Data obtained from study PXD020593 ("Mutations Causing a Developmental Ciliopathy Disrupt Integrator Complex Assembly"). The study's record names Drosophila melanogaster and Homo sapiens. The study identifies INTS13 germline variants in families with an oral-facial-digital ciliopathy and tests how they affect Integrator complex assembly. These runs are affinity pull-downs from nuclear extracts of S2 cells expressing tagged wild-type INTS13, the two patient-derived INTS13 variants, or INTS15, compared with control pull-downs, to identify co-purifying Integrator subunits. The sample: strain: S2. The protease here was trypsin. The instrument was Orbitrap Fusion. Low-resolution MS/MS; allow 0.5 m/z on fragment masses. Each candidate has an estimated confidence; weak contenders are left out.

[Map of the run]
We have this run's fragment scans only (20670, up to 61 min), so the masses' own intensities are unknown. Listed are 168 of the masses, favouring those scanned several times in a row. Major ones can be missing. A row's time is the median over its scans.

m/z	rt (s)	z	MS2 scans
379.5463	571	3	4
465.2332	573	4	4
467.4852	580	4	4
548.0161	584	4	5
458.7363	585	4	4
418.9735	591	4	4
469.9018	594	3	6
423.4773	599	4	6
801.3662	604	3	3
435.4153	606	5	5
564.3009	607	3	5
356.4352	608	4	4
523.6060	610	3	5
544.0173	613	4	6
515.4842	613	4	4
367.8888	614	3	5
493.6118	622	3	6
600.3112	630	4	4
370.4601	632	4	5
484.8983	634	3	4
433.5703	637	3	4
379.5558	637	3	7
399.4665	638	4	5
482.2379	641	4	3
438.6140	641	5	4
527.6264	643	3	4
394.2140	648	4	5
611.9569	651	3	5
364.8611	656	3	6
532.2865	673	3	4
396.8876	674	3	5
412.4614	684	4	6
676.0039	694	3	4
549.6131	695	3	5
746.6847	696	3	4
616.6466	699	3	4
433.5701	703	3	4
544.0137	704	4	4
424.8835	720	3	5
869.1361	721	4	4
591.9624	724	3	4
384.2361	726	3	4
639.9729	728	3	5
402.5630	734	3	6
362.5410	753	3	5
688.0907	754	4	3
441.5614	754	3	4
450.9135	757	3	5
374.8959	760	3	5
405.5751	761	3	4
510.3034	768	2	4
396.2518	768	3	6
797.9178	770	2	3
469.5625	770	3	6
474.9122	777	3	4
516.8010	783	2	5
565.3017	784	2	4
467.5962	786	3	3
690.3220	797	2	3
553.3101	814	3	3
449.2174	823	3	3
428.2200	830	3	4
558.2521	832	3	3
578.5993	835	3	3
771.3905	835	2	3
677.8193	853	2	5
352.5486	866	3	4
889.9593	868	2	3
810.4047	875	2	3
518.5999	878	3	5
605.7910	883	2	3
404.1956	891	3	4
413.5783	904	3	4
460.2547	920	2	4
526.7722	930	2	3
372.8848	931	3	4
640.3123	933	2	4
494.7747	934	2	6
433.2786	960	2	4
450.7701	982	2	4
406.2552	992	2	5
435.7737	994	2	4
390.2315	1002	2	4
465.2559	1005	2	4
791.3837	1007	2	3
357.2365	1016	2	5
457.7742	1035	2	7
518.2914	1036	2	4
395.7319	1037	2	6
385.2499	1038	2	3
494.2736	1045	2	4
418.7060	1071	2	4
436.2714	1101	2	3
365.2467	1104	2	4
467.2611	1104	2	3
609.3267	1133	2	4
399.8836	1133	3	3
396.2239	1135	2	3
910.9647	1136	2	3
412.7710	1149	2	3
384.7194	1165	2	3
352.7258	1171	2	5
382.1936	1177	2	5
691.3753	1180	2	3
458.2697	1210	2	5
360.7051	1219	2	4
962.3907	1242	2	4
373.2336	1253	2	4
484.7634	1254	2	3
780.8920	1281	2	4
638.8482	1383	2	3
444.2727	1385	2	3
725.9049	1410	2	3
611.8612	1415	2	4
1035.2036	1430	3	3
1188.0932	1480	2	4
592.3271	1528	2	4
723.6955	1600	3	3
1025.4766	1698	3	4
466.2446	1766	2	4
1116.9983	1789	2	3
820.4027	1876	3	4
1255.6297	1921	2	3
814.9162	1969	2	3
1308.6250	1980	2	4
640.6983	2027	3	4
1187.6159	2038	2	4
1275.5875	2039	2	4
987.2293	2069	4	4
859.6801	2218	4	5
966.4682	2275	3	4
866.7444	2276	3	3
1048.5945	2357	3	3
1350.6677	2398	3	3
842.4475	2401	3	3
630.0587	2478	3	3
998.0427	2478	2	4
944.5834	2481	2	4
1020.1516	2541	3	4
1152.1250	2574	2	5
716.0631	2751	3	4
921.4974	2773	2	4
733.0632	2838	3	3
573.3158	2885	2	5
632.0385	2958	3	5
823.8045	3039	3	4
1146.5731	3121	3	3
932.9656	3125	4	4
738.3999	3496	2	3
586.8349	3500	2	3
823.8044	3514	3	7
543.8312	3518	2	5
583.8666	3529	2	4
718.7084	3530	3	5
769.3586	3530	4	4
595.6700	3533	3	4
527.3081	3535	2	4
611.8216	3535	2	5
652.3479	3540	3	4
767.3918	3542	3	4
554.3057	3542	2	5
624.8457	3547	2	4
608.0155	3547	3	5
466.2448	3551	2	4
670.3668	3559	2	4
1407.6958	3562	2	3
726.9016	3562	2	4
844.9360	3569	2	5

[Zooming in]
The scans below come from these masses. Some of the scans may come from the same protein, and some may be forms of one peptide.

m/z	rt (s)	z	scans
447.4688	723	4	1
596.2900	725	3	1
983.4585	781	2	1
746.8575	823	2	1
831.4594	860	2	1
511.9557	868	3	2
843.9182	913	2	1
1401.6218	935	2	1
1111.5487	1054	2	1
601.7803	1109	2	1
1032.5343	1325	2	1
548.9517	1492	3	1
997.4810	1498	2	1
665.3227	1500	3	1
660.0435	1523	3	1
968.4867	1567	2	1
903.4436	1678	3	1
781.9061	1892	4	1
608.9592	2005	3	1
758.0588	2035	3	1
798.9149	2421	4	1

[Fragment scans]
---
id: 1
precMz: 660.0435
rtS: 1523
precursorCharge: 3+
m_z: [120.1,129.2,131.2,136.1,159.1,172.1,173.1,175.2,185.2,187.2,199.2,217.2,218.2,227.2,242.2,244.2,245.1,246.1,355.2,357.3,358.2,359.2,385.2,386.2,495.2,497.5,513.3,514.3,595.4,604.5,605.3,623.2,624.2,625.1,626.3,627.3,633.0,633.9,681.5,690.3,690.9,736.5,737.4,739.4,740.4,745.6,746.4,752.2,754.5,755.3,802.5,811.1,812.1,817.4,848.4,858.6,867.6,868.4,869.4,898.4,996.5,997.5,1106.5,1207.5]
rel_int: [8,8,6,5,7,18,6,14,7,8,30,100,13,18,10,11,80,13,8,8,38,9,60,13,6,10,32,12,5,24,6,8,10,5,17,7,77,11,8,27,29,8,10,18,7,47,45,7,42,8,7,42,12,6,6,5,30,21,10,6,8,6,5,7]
Sequence: MIIIQDGPNQELIKPLR, very strong
Source protein: EG:EG0003.2 protein (Fbgn0014870;psi protein) (Psi, O96828)
Assignments: y1 (175.2) | y3 (385.2) | y4 (513.3) | y5 (626.3) | y6 (739.4) | y8 (996.5) | y10 (1207.5) | y10++ (604.5) | y11++ (633.0) | y12++ (690.3) | y13++ (754.5) | y14++ (811.1) | y15++ (867.6) | b2 (245.1) | b3 (358.2) | y10-H2O++ (595.4) | y12-H2O++ (681.5) | y15-H2O++ (858.6) | a2 (217.2) | b3 13C (359.2) | y3 13C (386.2) | y4 13C (514.3) | y5 13C (627.3) | y6 13C (740.4) | y8 13C (997.5)

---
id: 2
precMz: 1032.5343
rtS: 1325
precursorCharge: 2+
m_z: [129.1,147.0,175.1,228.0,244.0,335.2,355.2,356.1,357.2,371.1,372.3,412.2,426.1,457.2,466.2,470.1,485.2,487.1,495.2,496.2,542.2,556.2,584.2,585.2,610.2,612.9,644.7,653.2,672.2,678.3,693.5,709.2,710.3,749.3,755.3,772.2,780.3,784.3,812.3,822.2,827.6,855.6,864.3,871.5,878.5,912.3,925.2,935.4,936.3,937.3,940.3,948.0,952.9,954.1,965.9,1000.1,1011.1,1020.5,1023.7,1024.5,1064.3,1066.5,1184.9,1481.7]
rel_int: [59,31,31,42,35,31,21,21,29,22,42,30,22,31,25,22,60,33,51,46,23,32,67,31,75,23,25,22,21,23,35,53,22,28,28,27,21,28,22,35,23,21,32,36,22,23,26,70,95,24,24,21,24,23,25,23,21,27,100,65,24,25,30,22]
Sequence: KSGVLVSLSEQNLVDC[Carbamidomethyl]STK, very strong
Source protein: Cathepsin L1 (CtsL1, Q95029)
Assignments: y1 (147.0) | y3 (335.2) | y4 (495.2) | y5 (610.2) | y6 (709.2) | y7 (822.2) | y8 (936.3) | y9 (1064.3) | y17++ (925.2) | b4 (372.3) | b5 (485.2) | b6 (584.2) | b8 (784.3) | b9 (871.5) | b13++ (678.3) | y1-H2O (129.1) | b4-NH3 (355.2) | b7-H2O (653.2) | prec-H2O++ (1023.7) | b6 13C (585.2) | y6 13C (710.3) | y8 13C (937.3)

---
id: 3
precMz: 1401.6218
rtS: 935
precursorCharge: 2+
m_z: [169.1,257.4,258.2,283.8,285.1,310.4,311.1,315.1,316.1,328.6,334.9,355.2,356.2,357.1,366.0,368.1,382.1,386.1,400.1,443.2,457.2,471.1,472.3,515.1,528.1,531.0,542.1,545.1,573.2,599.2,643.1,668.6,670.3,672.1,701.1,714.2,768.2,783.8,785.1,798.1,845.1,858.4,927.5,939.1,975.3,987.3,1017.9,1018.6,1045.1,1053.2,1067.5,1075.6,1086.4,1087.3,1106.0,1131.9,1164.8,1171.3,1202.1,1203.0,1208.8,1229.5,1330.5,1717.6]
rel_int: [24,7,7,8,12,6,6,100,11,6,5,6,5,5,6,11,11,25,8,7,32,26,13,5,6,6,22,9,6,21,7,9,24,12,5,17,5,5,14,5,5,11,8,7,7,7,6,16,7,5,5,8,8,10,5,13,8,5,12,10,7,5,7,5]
Sequence: no confident match

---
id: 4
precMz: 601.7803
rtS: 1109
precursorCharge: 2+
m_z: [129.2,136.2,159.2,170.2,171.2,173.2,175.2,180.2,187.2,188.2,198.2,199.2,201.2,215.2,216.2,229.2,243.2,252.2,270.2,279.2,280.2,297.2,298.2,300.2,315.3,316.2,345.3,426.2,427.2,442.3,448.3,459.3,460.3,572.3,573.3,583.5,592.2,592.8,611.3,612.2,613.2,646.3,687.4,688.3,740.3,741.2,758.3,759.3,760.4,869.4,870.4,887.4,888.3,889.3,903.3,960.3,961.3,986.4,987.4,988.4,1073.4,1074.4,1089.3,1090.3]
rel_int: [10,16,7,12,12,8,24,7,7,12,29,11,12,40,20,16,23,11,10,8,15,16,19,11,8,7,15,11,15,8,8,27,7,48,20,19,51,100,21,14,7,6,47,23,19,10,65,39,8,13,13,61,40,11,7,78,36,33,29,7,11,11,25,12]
Sequence: IEGYEYC[Carbamidomethyl]IR, very strong
Source protein: KAT8 regulatory NSL complex subunit 2 (dgt1, A0A0B4LHU7)
Assignments: y3 (448.3) | y4 (611.3) | y5 (740.3) | y6 (903.3) | y7 (960.3) | y8 (1089.3) | b2 (243.2) | b3 (300.2) | b5 (592.2) | y2-H2O (270.2) | a2 (215.2) | prec-H2O++ (592.8) | y5 13C (741.2) | y7 13C (961.3) | y8 13C (1090.3)

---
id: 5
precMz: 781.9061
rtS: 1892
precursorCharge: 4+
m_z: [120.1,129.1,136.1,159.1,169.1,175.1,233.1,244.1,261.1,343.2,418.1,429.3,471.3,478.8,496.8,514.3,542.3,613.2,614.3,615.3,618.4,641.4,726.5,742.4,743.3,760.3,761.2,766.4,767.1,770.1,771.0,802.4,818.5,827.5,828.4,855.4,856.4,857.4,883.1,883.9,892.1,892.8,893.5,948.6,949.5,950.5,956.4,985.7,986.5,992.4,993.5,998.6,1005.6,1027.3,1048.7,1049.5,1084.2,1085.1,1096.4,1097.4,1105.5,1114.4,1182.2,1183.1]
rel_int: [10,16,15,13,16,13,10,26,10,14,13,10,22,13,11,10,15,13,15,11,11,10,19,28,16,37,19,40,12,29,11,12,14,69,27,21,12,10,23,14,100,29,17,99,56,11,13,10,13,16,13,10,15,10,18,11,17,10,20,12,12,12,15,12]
Sequence: SGVVC[Carbamidomethyl]QEPVASILEDSSC[Carbamidomethyl]VLHLTVAPAKR with an M+2 precursor, very strong
Source protein: KAT8 regulatory NSL complex subunit 2 (dgt1, A0A0B4LHU7)
Assignments: y1 (175.1) | y4 (471.3) | y5 (542.3) | y6 (641.4) | y7 (742.4) | y8 (855.4) | y9 (992.4) | y9++ (496.8) | y10 (1105.5) | y14++ (770.1) | y15++ (827.5) | y16++ (892.1) | y17++ (948.6) | y19++ (1048.7) | y20++ (1084.2) | b3 (244.1) | b4 (343.2) | b7 (760.3) | b9 (956.4) | b11 (1114.4) | b6-H2O (613.2) | b6-NH3 or b12++ (614.3) | y13++ or b14-H2O++ (726.5) | y22++ or b22-H2O++ (1182.2) | b7 13C (761.2) | y8 13C (856.4) | y9 13C (993.5)

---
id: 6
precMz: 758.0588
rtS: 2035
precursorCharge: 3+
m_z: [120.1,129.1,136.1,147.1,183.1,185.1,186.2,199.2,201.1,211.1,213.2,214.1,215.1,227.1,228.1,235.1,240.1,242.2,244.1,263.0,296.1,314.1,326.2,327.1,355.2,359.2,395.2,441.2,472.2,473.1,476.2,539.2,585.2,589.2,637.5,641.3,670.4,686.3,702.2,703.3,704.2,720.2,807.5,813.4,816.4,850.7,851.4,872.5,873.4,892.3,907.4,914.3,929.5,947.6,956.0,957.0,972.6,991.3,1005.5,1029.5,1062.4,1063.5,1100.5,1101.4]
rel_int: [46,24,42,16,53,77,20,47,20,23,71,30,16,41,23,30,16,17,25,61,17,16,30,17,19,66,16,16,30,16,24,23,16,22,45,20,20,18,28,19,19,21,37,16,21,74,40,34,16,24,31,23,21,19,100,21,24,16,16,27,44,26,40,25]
Sequence: FDVPIN[Deamidated]DIEKWTNNLLPSR, strong
Source protein: Small ribosomal subunit protein uS8A (RpS15Aa, P48149)
Assignments: y3 (359.2) | y4 (472.2) | y5 (585.2) | y7 (813.4) | y8 (914.3) | y9 (1100.5) | y14++ (850.7) | y15++ (907.4) | y16++ (956.0) | y17++ (1005.5) | b2 (263.0) | y2-H2O (244.1) | b4-H2O (441.2) | a2 (235.1) | immonium F (120.1) | y9 13C (1101.4)

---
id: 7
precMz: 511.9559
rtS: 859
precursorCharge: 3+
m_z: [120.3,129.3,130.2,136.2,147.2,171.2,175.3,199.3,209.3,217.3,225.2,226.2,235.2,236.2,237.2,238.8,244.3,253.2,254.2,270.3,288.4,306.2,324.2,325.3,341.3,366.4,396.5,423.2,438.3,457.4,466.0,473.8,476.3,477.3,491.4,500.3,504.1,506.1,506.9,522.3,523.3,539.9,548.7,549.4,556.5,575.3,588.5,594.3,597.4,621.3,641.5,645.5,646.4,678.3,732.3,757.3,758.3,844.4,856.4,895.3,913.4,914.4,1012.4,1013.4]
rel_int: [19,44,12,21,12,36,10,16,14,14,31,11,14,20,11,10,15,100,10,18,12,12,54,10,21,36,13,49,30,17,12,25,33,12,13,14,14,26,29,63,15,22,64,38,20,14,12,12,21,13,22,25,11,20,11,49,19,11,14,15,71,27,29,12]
Sequence: DHAVVVGVYRPPPK, very strong
Source protein: rRNA 2'-O-methyltransferase fibrillarin (Fib, Q9W1V3) (or a close relative)
Assignments: y1 (147.2) | y2 (244.3) | y3 (341.3) | y3++ (171.2) | y4 (438.3) | y5 (594.3) | y6 (757.3) | y7 (856.4) | y8 (913.4) | y8++ (457.4) | y9 (1012.4) | y9++ (506.9) | y10++ (556.5) | y12++ (641.5) | y13+++ (473.8) | b2 (253.2) | b3 (324.2) | b4 (423.2) | b5 (522.3) | b6 (621.3) | b7 (678.3) | b10++ (548.7) | b10+++ (366.4) | b3-H2O (306.2) | b10-H2O++ (539.9) | b11-H2O++ (588.5) | a2 (225.2) | prec-H2O+++ (506.1) | immonium Y (136.2) | b5 13C (523.3) | y6 13C (758.3) | y8 13C (914.4) | y9 13C (1013.4)

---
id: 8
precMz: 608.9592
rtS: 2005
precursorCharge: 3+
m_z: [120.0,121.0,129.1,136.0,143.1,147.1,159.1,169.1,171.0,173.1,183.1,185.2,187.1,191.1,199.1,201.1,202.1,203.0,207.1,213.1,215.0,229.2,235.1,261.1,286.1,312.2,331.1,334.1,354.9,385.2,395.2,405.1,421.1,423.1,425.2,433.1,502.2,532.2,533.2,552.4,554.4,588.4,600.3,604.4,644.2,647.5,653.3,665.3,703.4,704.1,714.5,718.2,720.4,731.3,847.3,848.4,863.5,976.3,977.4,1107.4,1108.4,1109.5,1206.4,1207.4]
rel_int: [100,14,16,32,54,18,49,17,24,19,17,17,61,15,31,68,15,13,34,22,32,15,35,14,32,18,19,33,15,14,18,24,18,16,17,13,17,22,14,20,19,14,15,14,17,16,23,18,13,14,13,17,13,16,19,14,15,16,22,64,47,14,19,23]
Sequence: VSFADVVMEEWHTFK, very strong
Source protein: Cathepsin L1 (CtsL1, Q95029)
Assignments: y1 (147.1) | y3 (395.2) | y4 (532.2) | y5 (718.2) | y6 (847.3) | y7 (976.3) | y9 (1206.4) | y10++ (653.3) | y14++ (863.5) | b2 (187.1) | b3 (334.1) | b4 (405.1) | b8++ (425.2) | b11++ (647.5) | b2-H2O (169.1) | b5-H2O (502.2) | y8++ or b10++ (554.4) | y8 or b10 (1107.4) | immonium F (120.0) | immonium W (159.1)

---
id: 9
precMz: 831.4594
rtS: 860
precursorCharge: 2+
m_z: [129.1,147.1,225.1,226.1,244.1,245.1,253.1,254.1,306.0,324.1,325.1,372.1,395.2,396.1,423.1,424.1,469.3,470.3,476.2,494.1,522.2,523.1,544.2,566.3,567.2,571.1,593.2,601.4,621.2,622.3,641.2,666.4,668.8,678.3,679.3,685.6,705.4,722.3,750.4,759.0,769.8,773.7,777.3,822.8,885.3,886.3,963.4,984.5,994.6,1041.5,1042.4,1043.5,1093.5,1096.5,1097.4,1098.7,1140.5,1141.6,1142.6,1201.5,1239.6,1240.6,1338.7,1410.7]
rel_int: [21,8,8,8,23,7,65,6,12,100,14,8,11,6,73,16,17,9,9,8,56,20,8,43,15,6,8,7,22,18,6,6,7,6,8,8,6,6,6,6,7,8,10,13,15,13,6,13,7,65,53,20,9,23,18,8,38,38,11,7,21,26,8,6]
Relative to scan 7, this peptide measures about 128.06 Da heavier. Shared peaks include that scan's b2, b3, b4, b5, b6 and b7. Moved by the same mass: scan 7's y2 to 372.1 (y3 here), y3 to 469.3 (y4 here), y4 to 566.3 (y5 here), y5 to 722.3 (y6 here), y6 to 885.3 (y7 here).
Sequence: DHAVVVGVYRPPPKQ, very strong
Source protein: rRNA 2'-O-methyltransferase fibrillarin (Fib, Q9W1V3)
Assignments: y1 (147.1) | y3 (372.1) | y4 (469.3) | y5 (566.3) | y6 (722.3) | y7 (885.3) | y8 (984.5) | y9 (1041.5) | y10 (1140.5) | y11 (1239.6) | y12 (1338.7) | b2 (253.1) | b3 (324.1) | b4 (423.1) | b5 (522.2) | b6 (621.2) | b7 (678.3) | b8 (777.3) | b10 (1096.5) | b3-H2O (306.0) | a2 (225.1) | a4 (395.2) | a5 (494.1) | a6 (593.2) | b4 13C (424.1) | b5 13C (523.1) | y5 13C (567.2) | y9 13C (1042.4) | b10 13C (1097.4)

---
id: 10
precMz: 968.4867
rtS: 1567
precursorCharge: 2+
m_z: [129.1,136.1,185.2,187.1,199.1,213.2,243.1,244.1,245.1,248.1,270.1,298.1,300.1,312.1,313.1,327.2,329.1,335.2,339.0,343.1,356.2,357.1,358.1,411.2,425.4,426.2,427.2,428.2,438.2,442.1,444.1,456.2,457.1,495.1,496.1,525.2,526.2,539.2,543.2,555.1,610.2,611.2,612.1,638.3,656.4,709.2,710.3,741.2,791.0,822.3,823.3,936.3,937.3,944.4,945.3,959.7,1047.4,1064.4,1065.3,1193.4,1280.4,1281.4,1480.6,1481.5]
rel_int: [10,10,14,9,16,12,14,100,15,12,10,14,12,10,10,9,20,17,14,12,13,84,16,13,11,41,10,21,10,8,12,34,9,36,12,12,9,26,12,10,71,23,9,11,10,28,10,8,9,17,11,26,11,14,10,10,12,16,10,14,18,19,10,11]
Against scan 2, the neutral mass is about 128.10 Da lighter. The peaks in common include that scan's y3, y4, y5, y6, y7, y8 and y9. Moved by the same mass: that scan's b4 to 244.1 (b3 here), b5 to 357.1 (b4 here), b6 to 456.2 (b5 here), b8 to 656.4 (b7 here).
Sequence: SGVLVSLSEQNLVDC[Carbamidomethyl]STK, very strong
Source protein: Cathepsin L1 (CtsL1, Q95029)
Assignments: y2 (248.1) | y3 (335.2) | y4 (495.1) | y5 (610.2) | y6 (709.2) | y7 (822.3) | y8 (936.3) | y9 (1064.4) | y10 (1193.4) | y11 (1280.4) | y13 (1480.6) | b3 (244.1) | b4 (357.1) | b5 (456.2) | b6 (543.2) | b7 (656.4) | y1-H2O (129.1) | y9-NH3 (1047.4) | b4-H2O (339.0) | b5-H2O (438.2) | b6-H2O (525.2) | b7-H2O (638.3) | a4 (329.1) | a5 (428.2) | b4 13C (358.1) | b5 13C (457.1) | y4 13C (496.1) | y5 13C (611.2) | y6 13C (710.3) | y8 13C (937.3) | y9 13C (1065.3) | y13 13C (1481.5)

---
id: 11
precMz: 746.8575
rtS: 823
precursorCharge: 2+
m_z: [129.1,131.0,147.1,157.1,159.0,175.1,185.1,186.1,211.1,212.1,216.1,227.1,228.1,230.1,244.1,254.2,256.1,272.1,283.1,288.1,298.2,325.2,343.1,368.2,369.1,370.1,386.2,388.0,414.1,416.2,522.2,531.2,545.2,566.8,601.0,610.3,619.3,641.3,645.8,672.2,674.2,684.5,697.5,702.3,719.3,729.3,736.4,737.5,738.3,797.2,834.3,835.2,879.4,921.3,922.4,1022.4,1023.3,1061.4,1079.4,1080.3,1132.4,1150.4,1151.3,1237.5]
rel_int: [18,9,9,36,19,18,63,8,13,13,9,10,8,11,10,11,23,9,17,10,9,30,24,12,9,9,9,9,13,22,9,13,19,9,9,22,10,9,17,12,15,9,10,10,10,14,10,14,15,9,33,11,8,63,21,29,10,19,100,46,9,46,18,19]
Sequence: LAASAGTSC[Carbamidomethyl]EEQIR, very strong
Source protein: EG:EG0003.2 protein (Fbgn0014870;psi protein) (Psi, O96828)
Assignments: y1 (175.1) | y2 (288.1) | y3 (416.2) | y4 (545.2) | y5 (674.2) | y6 (834.3) | y7 (921.3) | y8 (1022.4) | y9 (1079.4) | y10 (1150.4) | y11 (1237.5) | y11++ (619.3) | b2 (185.1) | b3 (256.1) | b4 (343.1) | b5 (414.1) | y9-H2O (1061.4) | y10-H2O (1132.4) | b4-H2O (325.2) | b8-H2O (641.3) | a2 (157.1) | a5 (386.2) | y6 13C (835.2) | y7 13C (922.4) | y8 13C (1023.3) | y9 13C (1080.3) | y10 13C (1151.3)

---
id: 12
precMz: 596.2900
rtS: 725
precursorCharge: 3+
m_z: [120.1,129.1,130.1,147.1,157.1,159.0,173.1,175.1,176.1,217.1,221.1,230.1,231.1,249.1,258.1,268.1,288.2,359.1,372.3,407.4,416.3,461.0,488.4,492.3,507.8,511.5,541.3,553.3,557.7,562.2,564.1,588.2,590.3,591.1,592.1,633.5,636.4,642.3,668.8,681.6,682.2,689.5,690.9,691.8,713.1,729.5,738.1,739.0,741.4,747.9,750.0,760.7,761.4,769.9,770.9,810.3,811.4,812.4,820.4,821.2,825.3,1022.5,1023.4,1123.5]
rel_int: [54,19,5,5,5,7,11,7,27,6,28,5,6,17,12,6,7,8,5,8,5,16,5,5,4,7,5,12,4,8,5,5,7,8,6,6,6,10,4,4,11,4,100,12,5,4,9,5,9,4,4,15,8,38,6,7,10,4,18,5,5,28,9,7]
Sequence: FTGTPC[Carbamidomethyl]TPDKEHQLR, very strong
Source protein: KAT8 regulatory NSL complex subunit 2 (dgt1, A0A0B4LHU7)
Assignments: y1 (175.1) | y3 (416.3) | y5 (682.2) | y6 (810.3) | y8 (1022.5) | y9 (1123.5) | y9++ (562.2) | y10++ (642.3) | y11++ (690.9) | y11+++ (461.0) | y13++ (769.9) | y14++ (820.4) | b2 (249.1) | y1-H2O (157.1) | y14-H2O++ (811.4) | b2-H2O (231.1) | a2 (221.1) | y4 or b10++ (553.3) | y12++ or b13-H2O++ (741.4) | immonium F (120.1) | y8 13C (1023.4)

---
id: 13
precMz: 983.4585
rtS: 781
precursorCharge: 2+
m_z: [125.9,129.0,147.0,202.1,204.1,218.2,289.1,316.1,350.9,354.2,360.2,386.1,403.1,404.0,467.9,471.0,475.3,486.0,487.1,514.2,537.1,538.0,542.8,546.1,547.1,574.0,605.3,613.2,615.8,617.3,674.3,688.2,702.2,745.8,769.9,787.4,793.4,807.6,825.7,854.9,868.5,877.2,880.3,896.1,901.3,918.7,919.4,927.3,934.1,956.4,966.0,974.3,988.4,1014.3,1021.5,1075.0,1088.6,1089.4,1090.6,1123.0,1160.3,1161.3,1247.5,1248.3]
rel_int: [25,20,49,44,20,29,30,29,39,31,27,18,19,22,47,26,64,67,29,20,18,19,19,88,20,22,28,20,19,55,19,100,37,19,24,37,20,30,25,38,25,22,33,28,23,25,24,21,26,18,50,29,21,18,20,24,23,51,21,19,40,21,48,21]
Sequence: NSNSTSGASATSNVAAADAAAK, very strong
Source protein: Bobby sox (bbx, O61348)
Assignments: y1 (147.0) | y2 (218.2) | y3 (289.1) | y4 (360.2) | y5 (475.3) | y6 (546.1) | y7 (617.3) | y8 (688.2) | y9 (787.4) | y10 (901.3) | y11 (988.4) | y12 (1089.4) | y13 (1160.3) | y14 (1247.5) | b2 (202.1) | b3 (316.1) | b4 (403.1) | b10 (877.2) | y1-H2O (129.0) | b4-NH3 (386.1) | b5-H2O (486.0) | b6-NH3 (574.0) | b8-NH3 (702.2) | prec-H2O++ (974.3) | y6 13C (547.1) | y13 13C (1161.3) | y14 13C (1248.3)

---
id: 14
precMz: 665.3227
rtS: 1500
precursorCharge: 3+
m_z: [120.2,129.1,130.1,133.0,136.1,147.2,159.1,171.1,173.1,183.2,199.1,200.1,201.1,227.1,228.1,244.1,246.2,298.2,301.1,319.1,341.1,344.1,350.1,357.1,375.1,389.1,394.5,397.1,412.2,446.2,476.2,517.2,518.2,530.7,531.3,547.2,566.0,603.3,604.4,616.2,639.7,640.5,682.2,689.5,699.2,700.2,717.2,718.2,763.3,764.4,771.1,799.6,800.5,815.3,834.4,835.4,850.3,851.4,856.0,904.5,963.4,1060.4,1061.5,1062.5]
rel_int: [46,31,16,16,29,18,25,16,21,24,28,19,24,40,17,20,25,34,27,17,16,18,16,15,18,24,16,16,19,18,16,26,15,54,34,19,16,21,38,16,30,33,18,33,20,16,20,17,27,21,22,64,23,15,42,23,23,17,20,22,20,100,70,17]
Sequence: ASC[Carbamidomethyl]IDSTAQPEAVFAAEVK, very strong
Source protein: rRNA 2'-O-methyltransferase fibrillarin (Fib, Q9W1V3)
Assignments: y1 (147.2) | y2 (246.2) | y3 (375.1) | y4 (446.2) | y5 (517.2) | y7 (763.3) | y8 (834.4) | y9 (963.4) | y10 (1060.4) | y10++ (530.7) | b2 (159.1) | b3 (319.1) | b5 (547.2) | y1-H2O (129.1) | y3-H2O (357.1) | b3-H2O (301.1) | b7-H2O (717.2) | b12++ or b6-H2O (616.2) | immonium F (120.2) | y8 13C (835.4) | y10 13C (1061.5)

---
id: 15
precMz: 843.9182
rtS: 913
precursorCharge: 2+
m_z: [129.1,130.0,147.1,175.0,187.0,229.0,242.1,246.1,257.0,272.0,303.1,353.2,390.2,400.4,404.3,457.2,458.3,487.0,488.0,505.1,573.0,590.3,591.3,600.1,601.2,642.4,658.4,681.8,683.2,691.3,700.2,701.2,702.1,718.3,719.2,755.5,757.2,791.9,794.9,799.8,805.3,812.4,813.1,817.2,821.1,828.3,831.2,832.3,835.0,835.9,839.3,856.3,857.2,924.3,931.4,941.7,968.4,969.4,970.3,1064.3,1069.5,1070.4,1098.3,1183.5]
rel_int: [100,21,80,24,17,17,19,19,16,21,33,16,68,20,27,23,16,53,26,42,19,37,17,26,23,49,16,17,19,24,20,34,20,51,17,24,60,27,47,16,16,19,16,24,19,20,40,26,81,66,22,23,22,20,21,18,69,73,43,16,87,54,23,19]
Sequence: SSNDTITHIQAESGVK, very strong
Source protein: EG:EG0003.2 protein (Fbgn0014870;psi protein) (Psi, O96828)
Assignments: y1 (147.1) | y2 (246.1) | y3 (303.1) | y4 (390.2) | y6 (590.3) | y7 (718.3) | y8 (831.2) | y9 (968.4) | y10 (1069.5) | y12++ (642.4) | y14++ (757.2) | b2 (175.0) | b5 (505.1) | b8 (856.3) | b9 (969.4) | y1-H2O (129.1) | b3-NH3 (272.0) | b6-H2O (600.1) | b7-H2O (701.2) | b8-NH3 (839.3) | a7 (691.3) | a8 (828.3) | prec-H2O++ (835.0) | y6 13C (591.3) | b7-H2O 13C (702.1) | y8 13C (832.3) | b9 13C (970.3) | y10 13C (1070.4)

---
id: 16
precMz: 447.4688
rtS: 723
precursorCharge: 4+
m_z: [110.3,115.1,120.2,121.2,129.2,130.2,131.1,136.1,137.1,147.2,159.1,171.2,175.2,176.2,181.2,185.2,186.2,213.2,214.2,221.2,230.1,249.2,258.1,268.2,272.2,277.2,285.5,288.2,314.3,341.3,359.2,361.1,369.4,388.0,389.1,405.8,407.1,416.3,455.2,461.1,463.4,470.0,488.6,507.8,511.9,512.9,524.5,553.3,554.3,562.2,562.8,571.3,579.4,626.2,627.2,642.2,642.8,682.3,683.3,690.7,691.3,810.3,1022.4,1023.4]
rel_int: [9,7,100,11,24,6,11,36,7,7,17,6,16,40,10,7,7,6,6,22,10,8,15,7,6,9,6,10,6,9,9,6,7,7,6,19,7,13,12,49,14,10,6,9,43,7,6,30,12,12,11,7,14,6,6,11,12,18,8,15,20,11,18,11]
The same neutral mass as scan 12, at another charge and at about the same time. The peaks in common include scan 12's y3, y5, y6, y8, y9++, y10++, y11++ and y11+++.
Sequence: FTGTPC[Carbamidomethyl]TPDKEHQLR, very strong
Source protein: KAT8 regulatory NSL complex subunit 2 (dgt1, A0A0B4LHU7)
Assignments: y1 (175.2) | y2 (288.2) | y3 (416.3) | y4 (553.3) | y4++ (277.2) | y5 (682.3) | y6 (810.3) | y6++ (405.8) | y7++ (463.4) | y8 (1022.4) | y8++ (511.9) | y9++ (562.2) | y10++ (642.2) | y11++ (691.3) | y11+++ (461.1) | b2 (249.2) | a2 (221.2) | immonium F (120.2) | y4 13C (554.3) | y5 13C (683.3) | y8 13C (1023.4)

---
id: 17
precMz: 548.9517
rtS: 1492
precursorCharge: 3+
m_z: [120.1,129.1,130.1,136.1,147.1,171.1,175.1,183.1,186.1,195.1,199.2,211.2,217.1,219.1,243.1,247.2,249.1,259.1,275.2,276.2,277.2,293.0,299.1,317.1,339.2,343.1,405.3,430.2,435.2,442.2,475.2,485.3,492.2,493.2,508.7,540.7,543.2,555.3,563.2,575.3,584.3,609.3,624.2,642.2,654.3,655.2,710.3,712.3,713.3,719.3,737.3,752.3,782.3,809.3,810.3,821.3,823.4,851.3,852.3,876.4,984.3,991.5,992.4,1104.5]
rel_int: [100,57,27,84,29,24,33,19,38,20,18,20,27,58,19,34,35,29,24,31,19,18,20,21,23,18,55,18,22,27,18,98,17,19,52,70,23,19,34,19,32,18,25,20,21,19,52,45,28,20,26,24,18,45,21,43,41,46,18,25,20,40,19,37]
Sequence: ELIHMLVPGYSETR, very strong
Source protein: non-specific serine/threonine protein kinase (GckIII, Q8IGS1)
Assignments: y1 (175.1) | y2 (276.2) | y4 (492.2) | y6 (712.3) | y7 (809.3) | b2 (243.1) | b4 (493.2) | b4++ (247.2) | b6 (737.3) | b6-H2O (719.3) | y3 or y7++ (405.3) | b4-H2O or y4-NH3 (475.2) | prec-H2O+++ (543.2) | immonium Y (136.1) | y7 13C (810.3)

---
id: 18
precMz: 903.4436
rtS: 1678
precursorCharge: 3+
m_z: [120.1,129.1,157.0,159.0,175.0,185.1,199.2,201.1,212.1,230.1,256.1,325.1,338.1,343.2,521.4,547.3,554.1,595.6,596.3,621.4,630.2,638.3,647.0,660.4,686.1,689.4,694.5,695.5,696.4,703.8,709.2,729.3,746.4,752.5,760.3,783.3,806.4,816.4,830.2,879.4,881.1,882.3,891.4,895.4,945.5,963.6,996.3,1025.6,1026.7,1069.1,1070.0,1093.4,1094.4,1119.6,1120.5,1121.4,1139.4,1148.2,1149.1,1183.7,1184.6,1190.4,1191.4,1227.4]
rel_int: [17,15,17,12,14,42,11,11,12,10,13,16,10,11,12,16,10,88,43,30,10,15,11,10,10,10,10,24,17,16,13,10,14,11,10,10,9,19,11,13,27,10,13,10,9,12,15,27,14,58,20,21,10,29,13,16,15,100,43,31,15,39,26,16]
Relative to scan 11, the neutral mass is about 1215.61 Da heavier. Recurring here: that scan's b2, b3, b4 and y1. Shifted by that mass, divided by the ion's charge: scan 11's y11++ to 1227.4 (y23++ here).
Sequence: LAASAGTSC[Carbamidomethyl]EEQIRLPESVAGAFMGR, very strong
Source protein: EG:EG0003.2 protein (Fbgn0014870;psi protein) (Psi, O96828)
Assignments: y1 (175.0) | y6 (638.3) | y7 (709.2) | y9 (895.4) | y11 (1121.4) | y14++ (752.5) | y15++ (816.4) | y16++ (881.1) | y17++ (945.5) | y18++ (1025.6) | y19++ (1069.1) | y20++ (1119.6) | y21++ (1148.2) | y22++ (1183.7) | y23++ (1227.4) | b2 (185.1) | b3 (256.1) | b4 (343.2) | b4-H2O (325.1) | y1-H2O or a2 (157.0) | immonium F (120.1)

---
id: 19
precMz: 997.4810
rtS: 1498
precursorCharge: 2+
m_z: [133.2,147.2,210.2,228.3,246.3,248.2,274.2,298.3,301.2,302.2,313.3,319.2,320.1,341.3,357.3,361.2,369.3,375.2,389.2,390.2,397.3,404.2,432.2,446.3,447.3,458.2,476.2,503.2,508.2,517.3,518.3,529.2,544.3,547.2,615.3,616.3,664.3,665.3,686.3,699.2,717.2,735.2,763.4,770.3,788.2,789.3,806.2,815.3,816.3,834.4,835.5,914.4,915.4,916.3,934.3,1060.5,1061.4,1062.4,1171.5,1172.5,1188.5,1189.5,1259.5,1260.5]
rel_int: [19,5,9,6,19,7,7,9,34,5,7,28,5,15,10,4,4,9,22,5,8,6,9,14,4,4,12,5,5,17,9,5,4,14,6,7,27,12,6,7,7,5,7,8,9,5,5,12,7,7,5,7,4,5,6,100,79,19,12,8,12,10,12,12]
The same neutral mass as scan 14, in a different charge state and at about the same time. Shared peaks include scan 14's y1, y2, y3, y4, y5, y7, y8 and y10.
Sequence: ASC[Carbamidomethyl]IDSTAQPEAVFAAEVK, very strong
Source protein: rRNA 2'-O-methyltransferase fibrillarin (Fib, Q9W1V3)
Assignments: y1 (147.2) | y2 (246.3) | y3 (375.2) | y4 (446.3) | y5 (517.3) | y6 (664.3) | y7 (763.4) | y8 (834.4) | y10 (1060.5) | y11 (1188.5) | y12 (1259.5) | b3 (319.2) | b4 (432.2) | b5 (547.2) | b7 (735.2) | b8 (806.2) | b9 (934.3) | y2-H2O (228.3) | y3-H2O (357.3) | y11-NH3 (1171.5) | b3-H2O (301.2) | b5-H2O (529.2) | b6-H2O (616.3) | b7-H2O (717.2) | b8-H2O (788.2) | b9-H2O (916.3) | a4 (404.2) | y4 13C (447.3) | y6 13C (665.3) | b8-H2O 13C (789.3) | y8 13C (835.5) | y10 13C (1061.4) | y11-NH3 13C (1172.5) | y11 13C (1189.5) | y12 13C (1260.5)

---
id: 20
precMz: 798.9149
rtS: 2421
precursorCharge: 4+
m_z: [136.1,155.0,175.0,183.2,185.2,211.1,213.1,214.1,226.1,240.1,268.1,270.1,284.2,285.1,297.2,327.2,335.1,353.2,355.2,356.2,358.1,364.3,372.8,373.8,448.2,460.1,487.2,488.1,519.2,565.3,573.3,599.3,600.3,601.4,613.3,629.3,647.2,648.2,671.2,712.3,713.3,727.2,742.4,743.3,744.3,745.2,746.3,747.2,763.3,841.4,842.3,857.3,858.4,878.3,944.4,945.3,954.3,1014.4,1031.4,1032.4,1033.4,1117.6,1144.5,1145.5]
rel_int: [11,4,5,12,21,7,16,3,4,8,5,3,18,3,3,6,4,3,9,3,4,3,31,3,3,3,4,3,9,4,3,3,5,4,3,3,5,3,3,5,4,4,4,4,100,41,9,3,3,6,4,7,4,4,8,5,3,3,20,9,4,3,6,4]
Sequence: LVAAPLFELYDNSQGYGPIISSLPQALC[Carbamidomethyl]R, very strong
Source protein: Cleavage and polyadenylation specificity factor subunit 5 (Cpsf5, Q0E8G6)
Assignments: y1 (175.0) | y2 (335.1) | y3 (448.2) | y4 (519.2) | y5 (647.2) | y6 (744.3) | y6++ (372.8) | y7 (857.3) | y8 (944.4) | y9 (1031.4) | y10 (1144.5) | b2 (213.1) | b3 (284.2) | b4 (355.2) | b6 (565.3) | b7 (712.3) | b8 (841.4) | b9 (954.3) | b10 (1117.6) | y6-NH3 (727.2) | y9-NH3 (1014.4) | a2 (185.2) | immonium Y (136.1) | b4 13C (356.2) | y6 13C (745.2) | b8 13C (842.3) | y7 13C (858.4) | y8 13C (945.3) | y9 13C (1032.4) | y10 13C (1145.5)

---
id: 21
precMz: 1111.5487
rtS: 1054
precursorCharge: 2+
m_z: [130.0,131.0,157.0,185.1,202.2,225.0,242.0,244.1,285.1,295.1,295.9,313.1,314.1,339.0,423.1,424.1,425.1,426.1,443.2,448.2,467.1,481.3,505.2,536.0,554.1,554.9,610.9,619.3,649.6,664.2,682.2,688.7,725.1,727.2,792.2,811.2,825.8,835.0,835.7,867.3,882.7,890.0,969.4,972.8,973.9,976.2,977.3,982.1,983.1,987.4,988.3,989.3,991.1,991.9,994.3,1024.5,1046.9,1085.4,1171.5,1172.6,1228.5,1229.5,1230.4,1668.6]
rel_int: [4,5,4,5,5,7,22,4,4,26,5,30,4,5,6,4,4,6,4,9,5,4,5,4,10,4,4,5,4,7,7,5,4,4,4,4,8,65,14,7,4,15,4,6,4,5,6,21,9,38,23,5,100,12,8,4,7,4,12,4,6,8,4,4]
Sequence: IQPSQPGGGTAGPSPPSSGGGPGFK, strong
Source protein: EG:EG0003.2 protein (Fbgn0014870;psi protein) (Psi, O96828)
Assignments: y4 (448.2) | y5 (505.2) | y7 (619.3) | y11 (987.4) | y13 (1171.5) | y14 (1228.5) | y20 (1668.6) | y20++ (835.0) | y23++ (991.1) | b2 (242.0) | b3 (339.0) | b4 (426.1) | b5 (554.1) | b11 (994.3) | y1-NH3 (130.0) | y11-H2O (969.4) | y20-H2O++ (825.8) | y21-H2O++ (890.0) | y23-H2O++ (982.1) | b2-NH3 (225.0) | b5-H2O (536.0) | b11-NH3 (977.3) | y11 13C (988.3) | y13 13C (1172.6)

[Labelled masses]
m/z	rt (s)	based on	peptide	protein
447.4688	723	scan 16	FTGTPC[Carbamidomethyl]TPDKEHQLR	dgt1
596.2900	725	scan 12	FTGTPC[Carbamidomethyl]TPDKEHQLR	dgt1
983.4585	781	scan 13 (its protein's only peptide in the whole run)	NSNSTSGASATSNVAAADAAAK	bbx (rests on one peptide)
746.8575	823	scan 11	LAASAGTSC[Carbamidomethyl]EEQIR	Psi
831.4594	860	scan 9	DHAVVVGVYRPPPKQ	Fib
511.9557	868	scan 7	DHAVVVGVYRPPPK	Fib (or a close relative)
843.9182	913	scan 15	SSNDTITHIQAESGVK	Psi
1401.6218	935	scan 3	not assigned	-
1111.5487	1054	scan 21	IQPSQPGGGTAGPSPPSSGGGPGFK	Psi
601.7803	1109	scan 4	IEGYEYC[Carbamidomethyl]IR	dgt1
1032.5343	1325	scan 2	KSGVLVSLSEQNLVDC[Carbamidomethyl]STK	CtsL1
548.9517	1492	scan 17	ELIHMLVPGYSETR	GckIII
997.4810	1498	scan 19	ASC[Carbamidomethyl]IDSTAQPEAVFAAEVK	Fib
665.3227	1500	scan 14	ASC[Carbamidomethyl]IDSTAQPEAVFAAEVK	Fib
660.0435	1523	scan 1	MIIIQDGPNQELIKPLR	Psi
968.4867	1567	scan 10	SGVLVSLSEQNLVDC[Carbamidomethyl]STK	CtsL1
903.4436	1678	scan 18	LAASAGTSC[Carbamidomethyl]EEQIRLPESVAGAFMGR	Psi
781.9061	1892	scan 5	SGVVC[Carbamidomethyl]QEPVASILEDSSC[Carbamidomethyl]VLHLTVAPAKR with an M+2 precursor	dgt1
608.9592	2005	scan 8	VSFADVVMEEWHTFK	CtsL1
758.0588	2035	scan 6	FDVPIN[Deamidated]DIEKWTNNLLPSR	RpS15Aa
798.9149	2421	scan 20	LVAAPLFELYDNSQGYGPIISSLPQALC[Carbamidomethyl]R	Cpsf5

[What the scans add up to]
- Scans 1, 11, 15, 18 and 21: 5 peptides of EG:EG0003.2 protein (Fbgn0014870;psi protein) (Psi, O96828). These scans cover residues 42-66, 127-168 and 258-274 of its 806 residues.
- Scans 2, 8 and 10: 3 peptides of Cathepsin L1 (CtsL1, Q95029). These scans cover residues 49-63 and 194-212 of its 371 residues.
- Scans 4, 5, 12 and 16: 3 peptides of KAT8 regulatory NSL complex subunit 2 (dgt1, A0A0B4LHU7). These scans cover residues 15-29, 54-62 and 390-418 of its 589 residues.
- Scans 7, 9, 14 and 19: 3 peptides of rRNA 2'-O-methyltransferase fibrillarin (Fib, Q9W1V3). These scans cover residues 291-309 and 330-344 of its 344 residues. 1 of the peptides could also come from a close relative.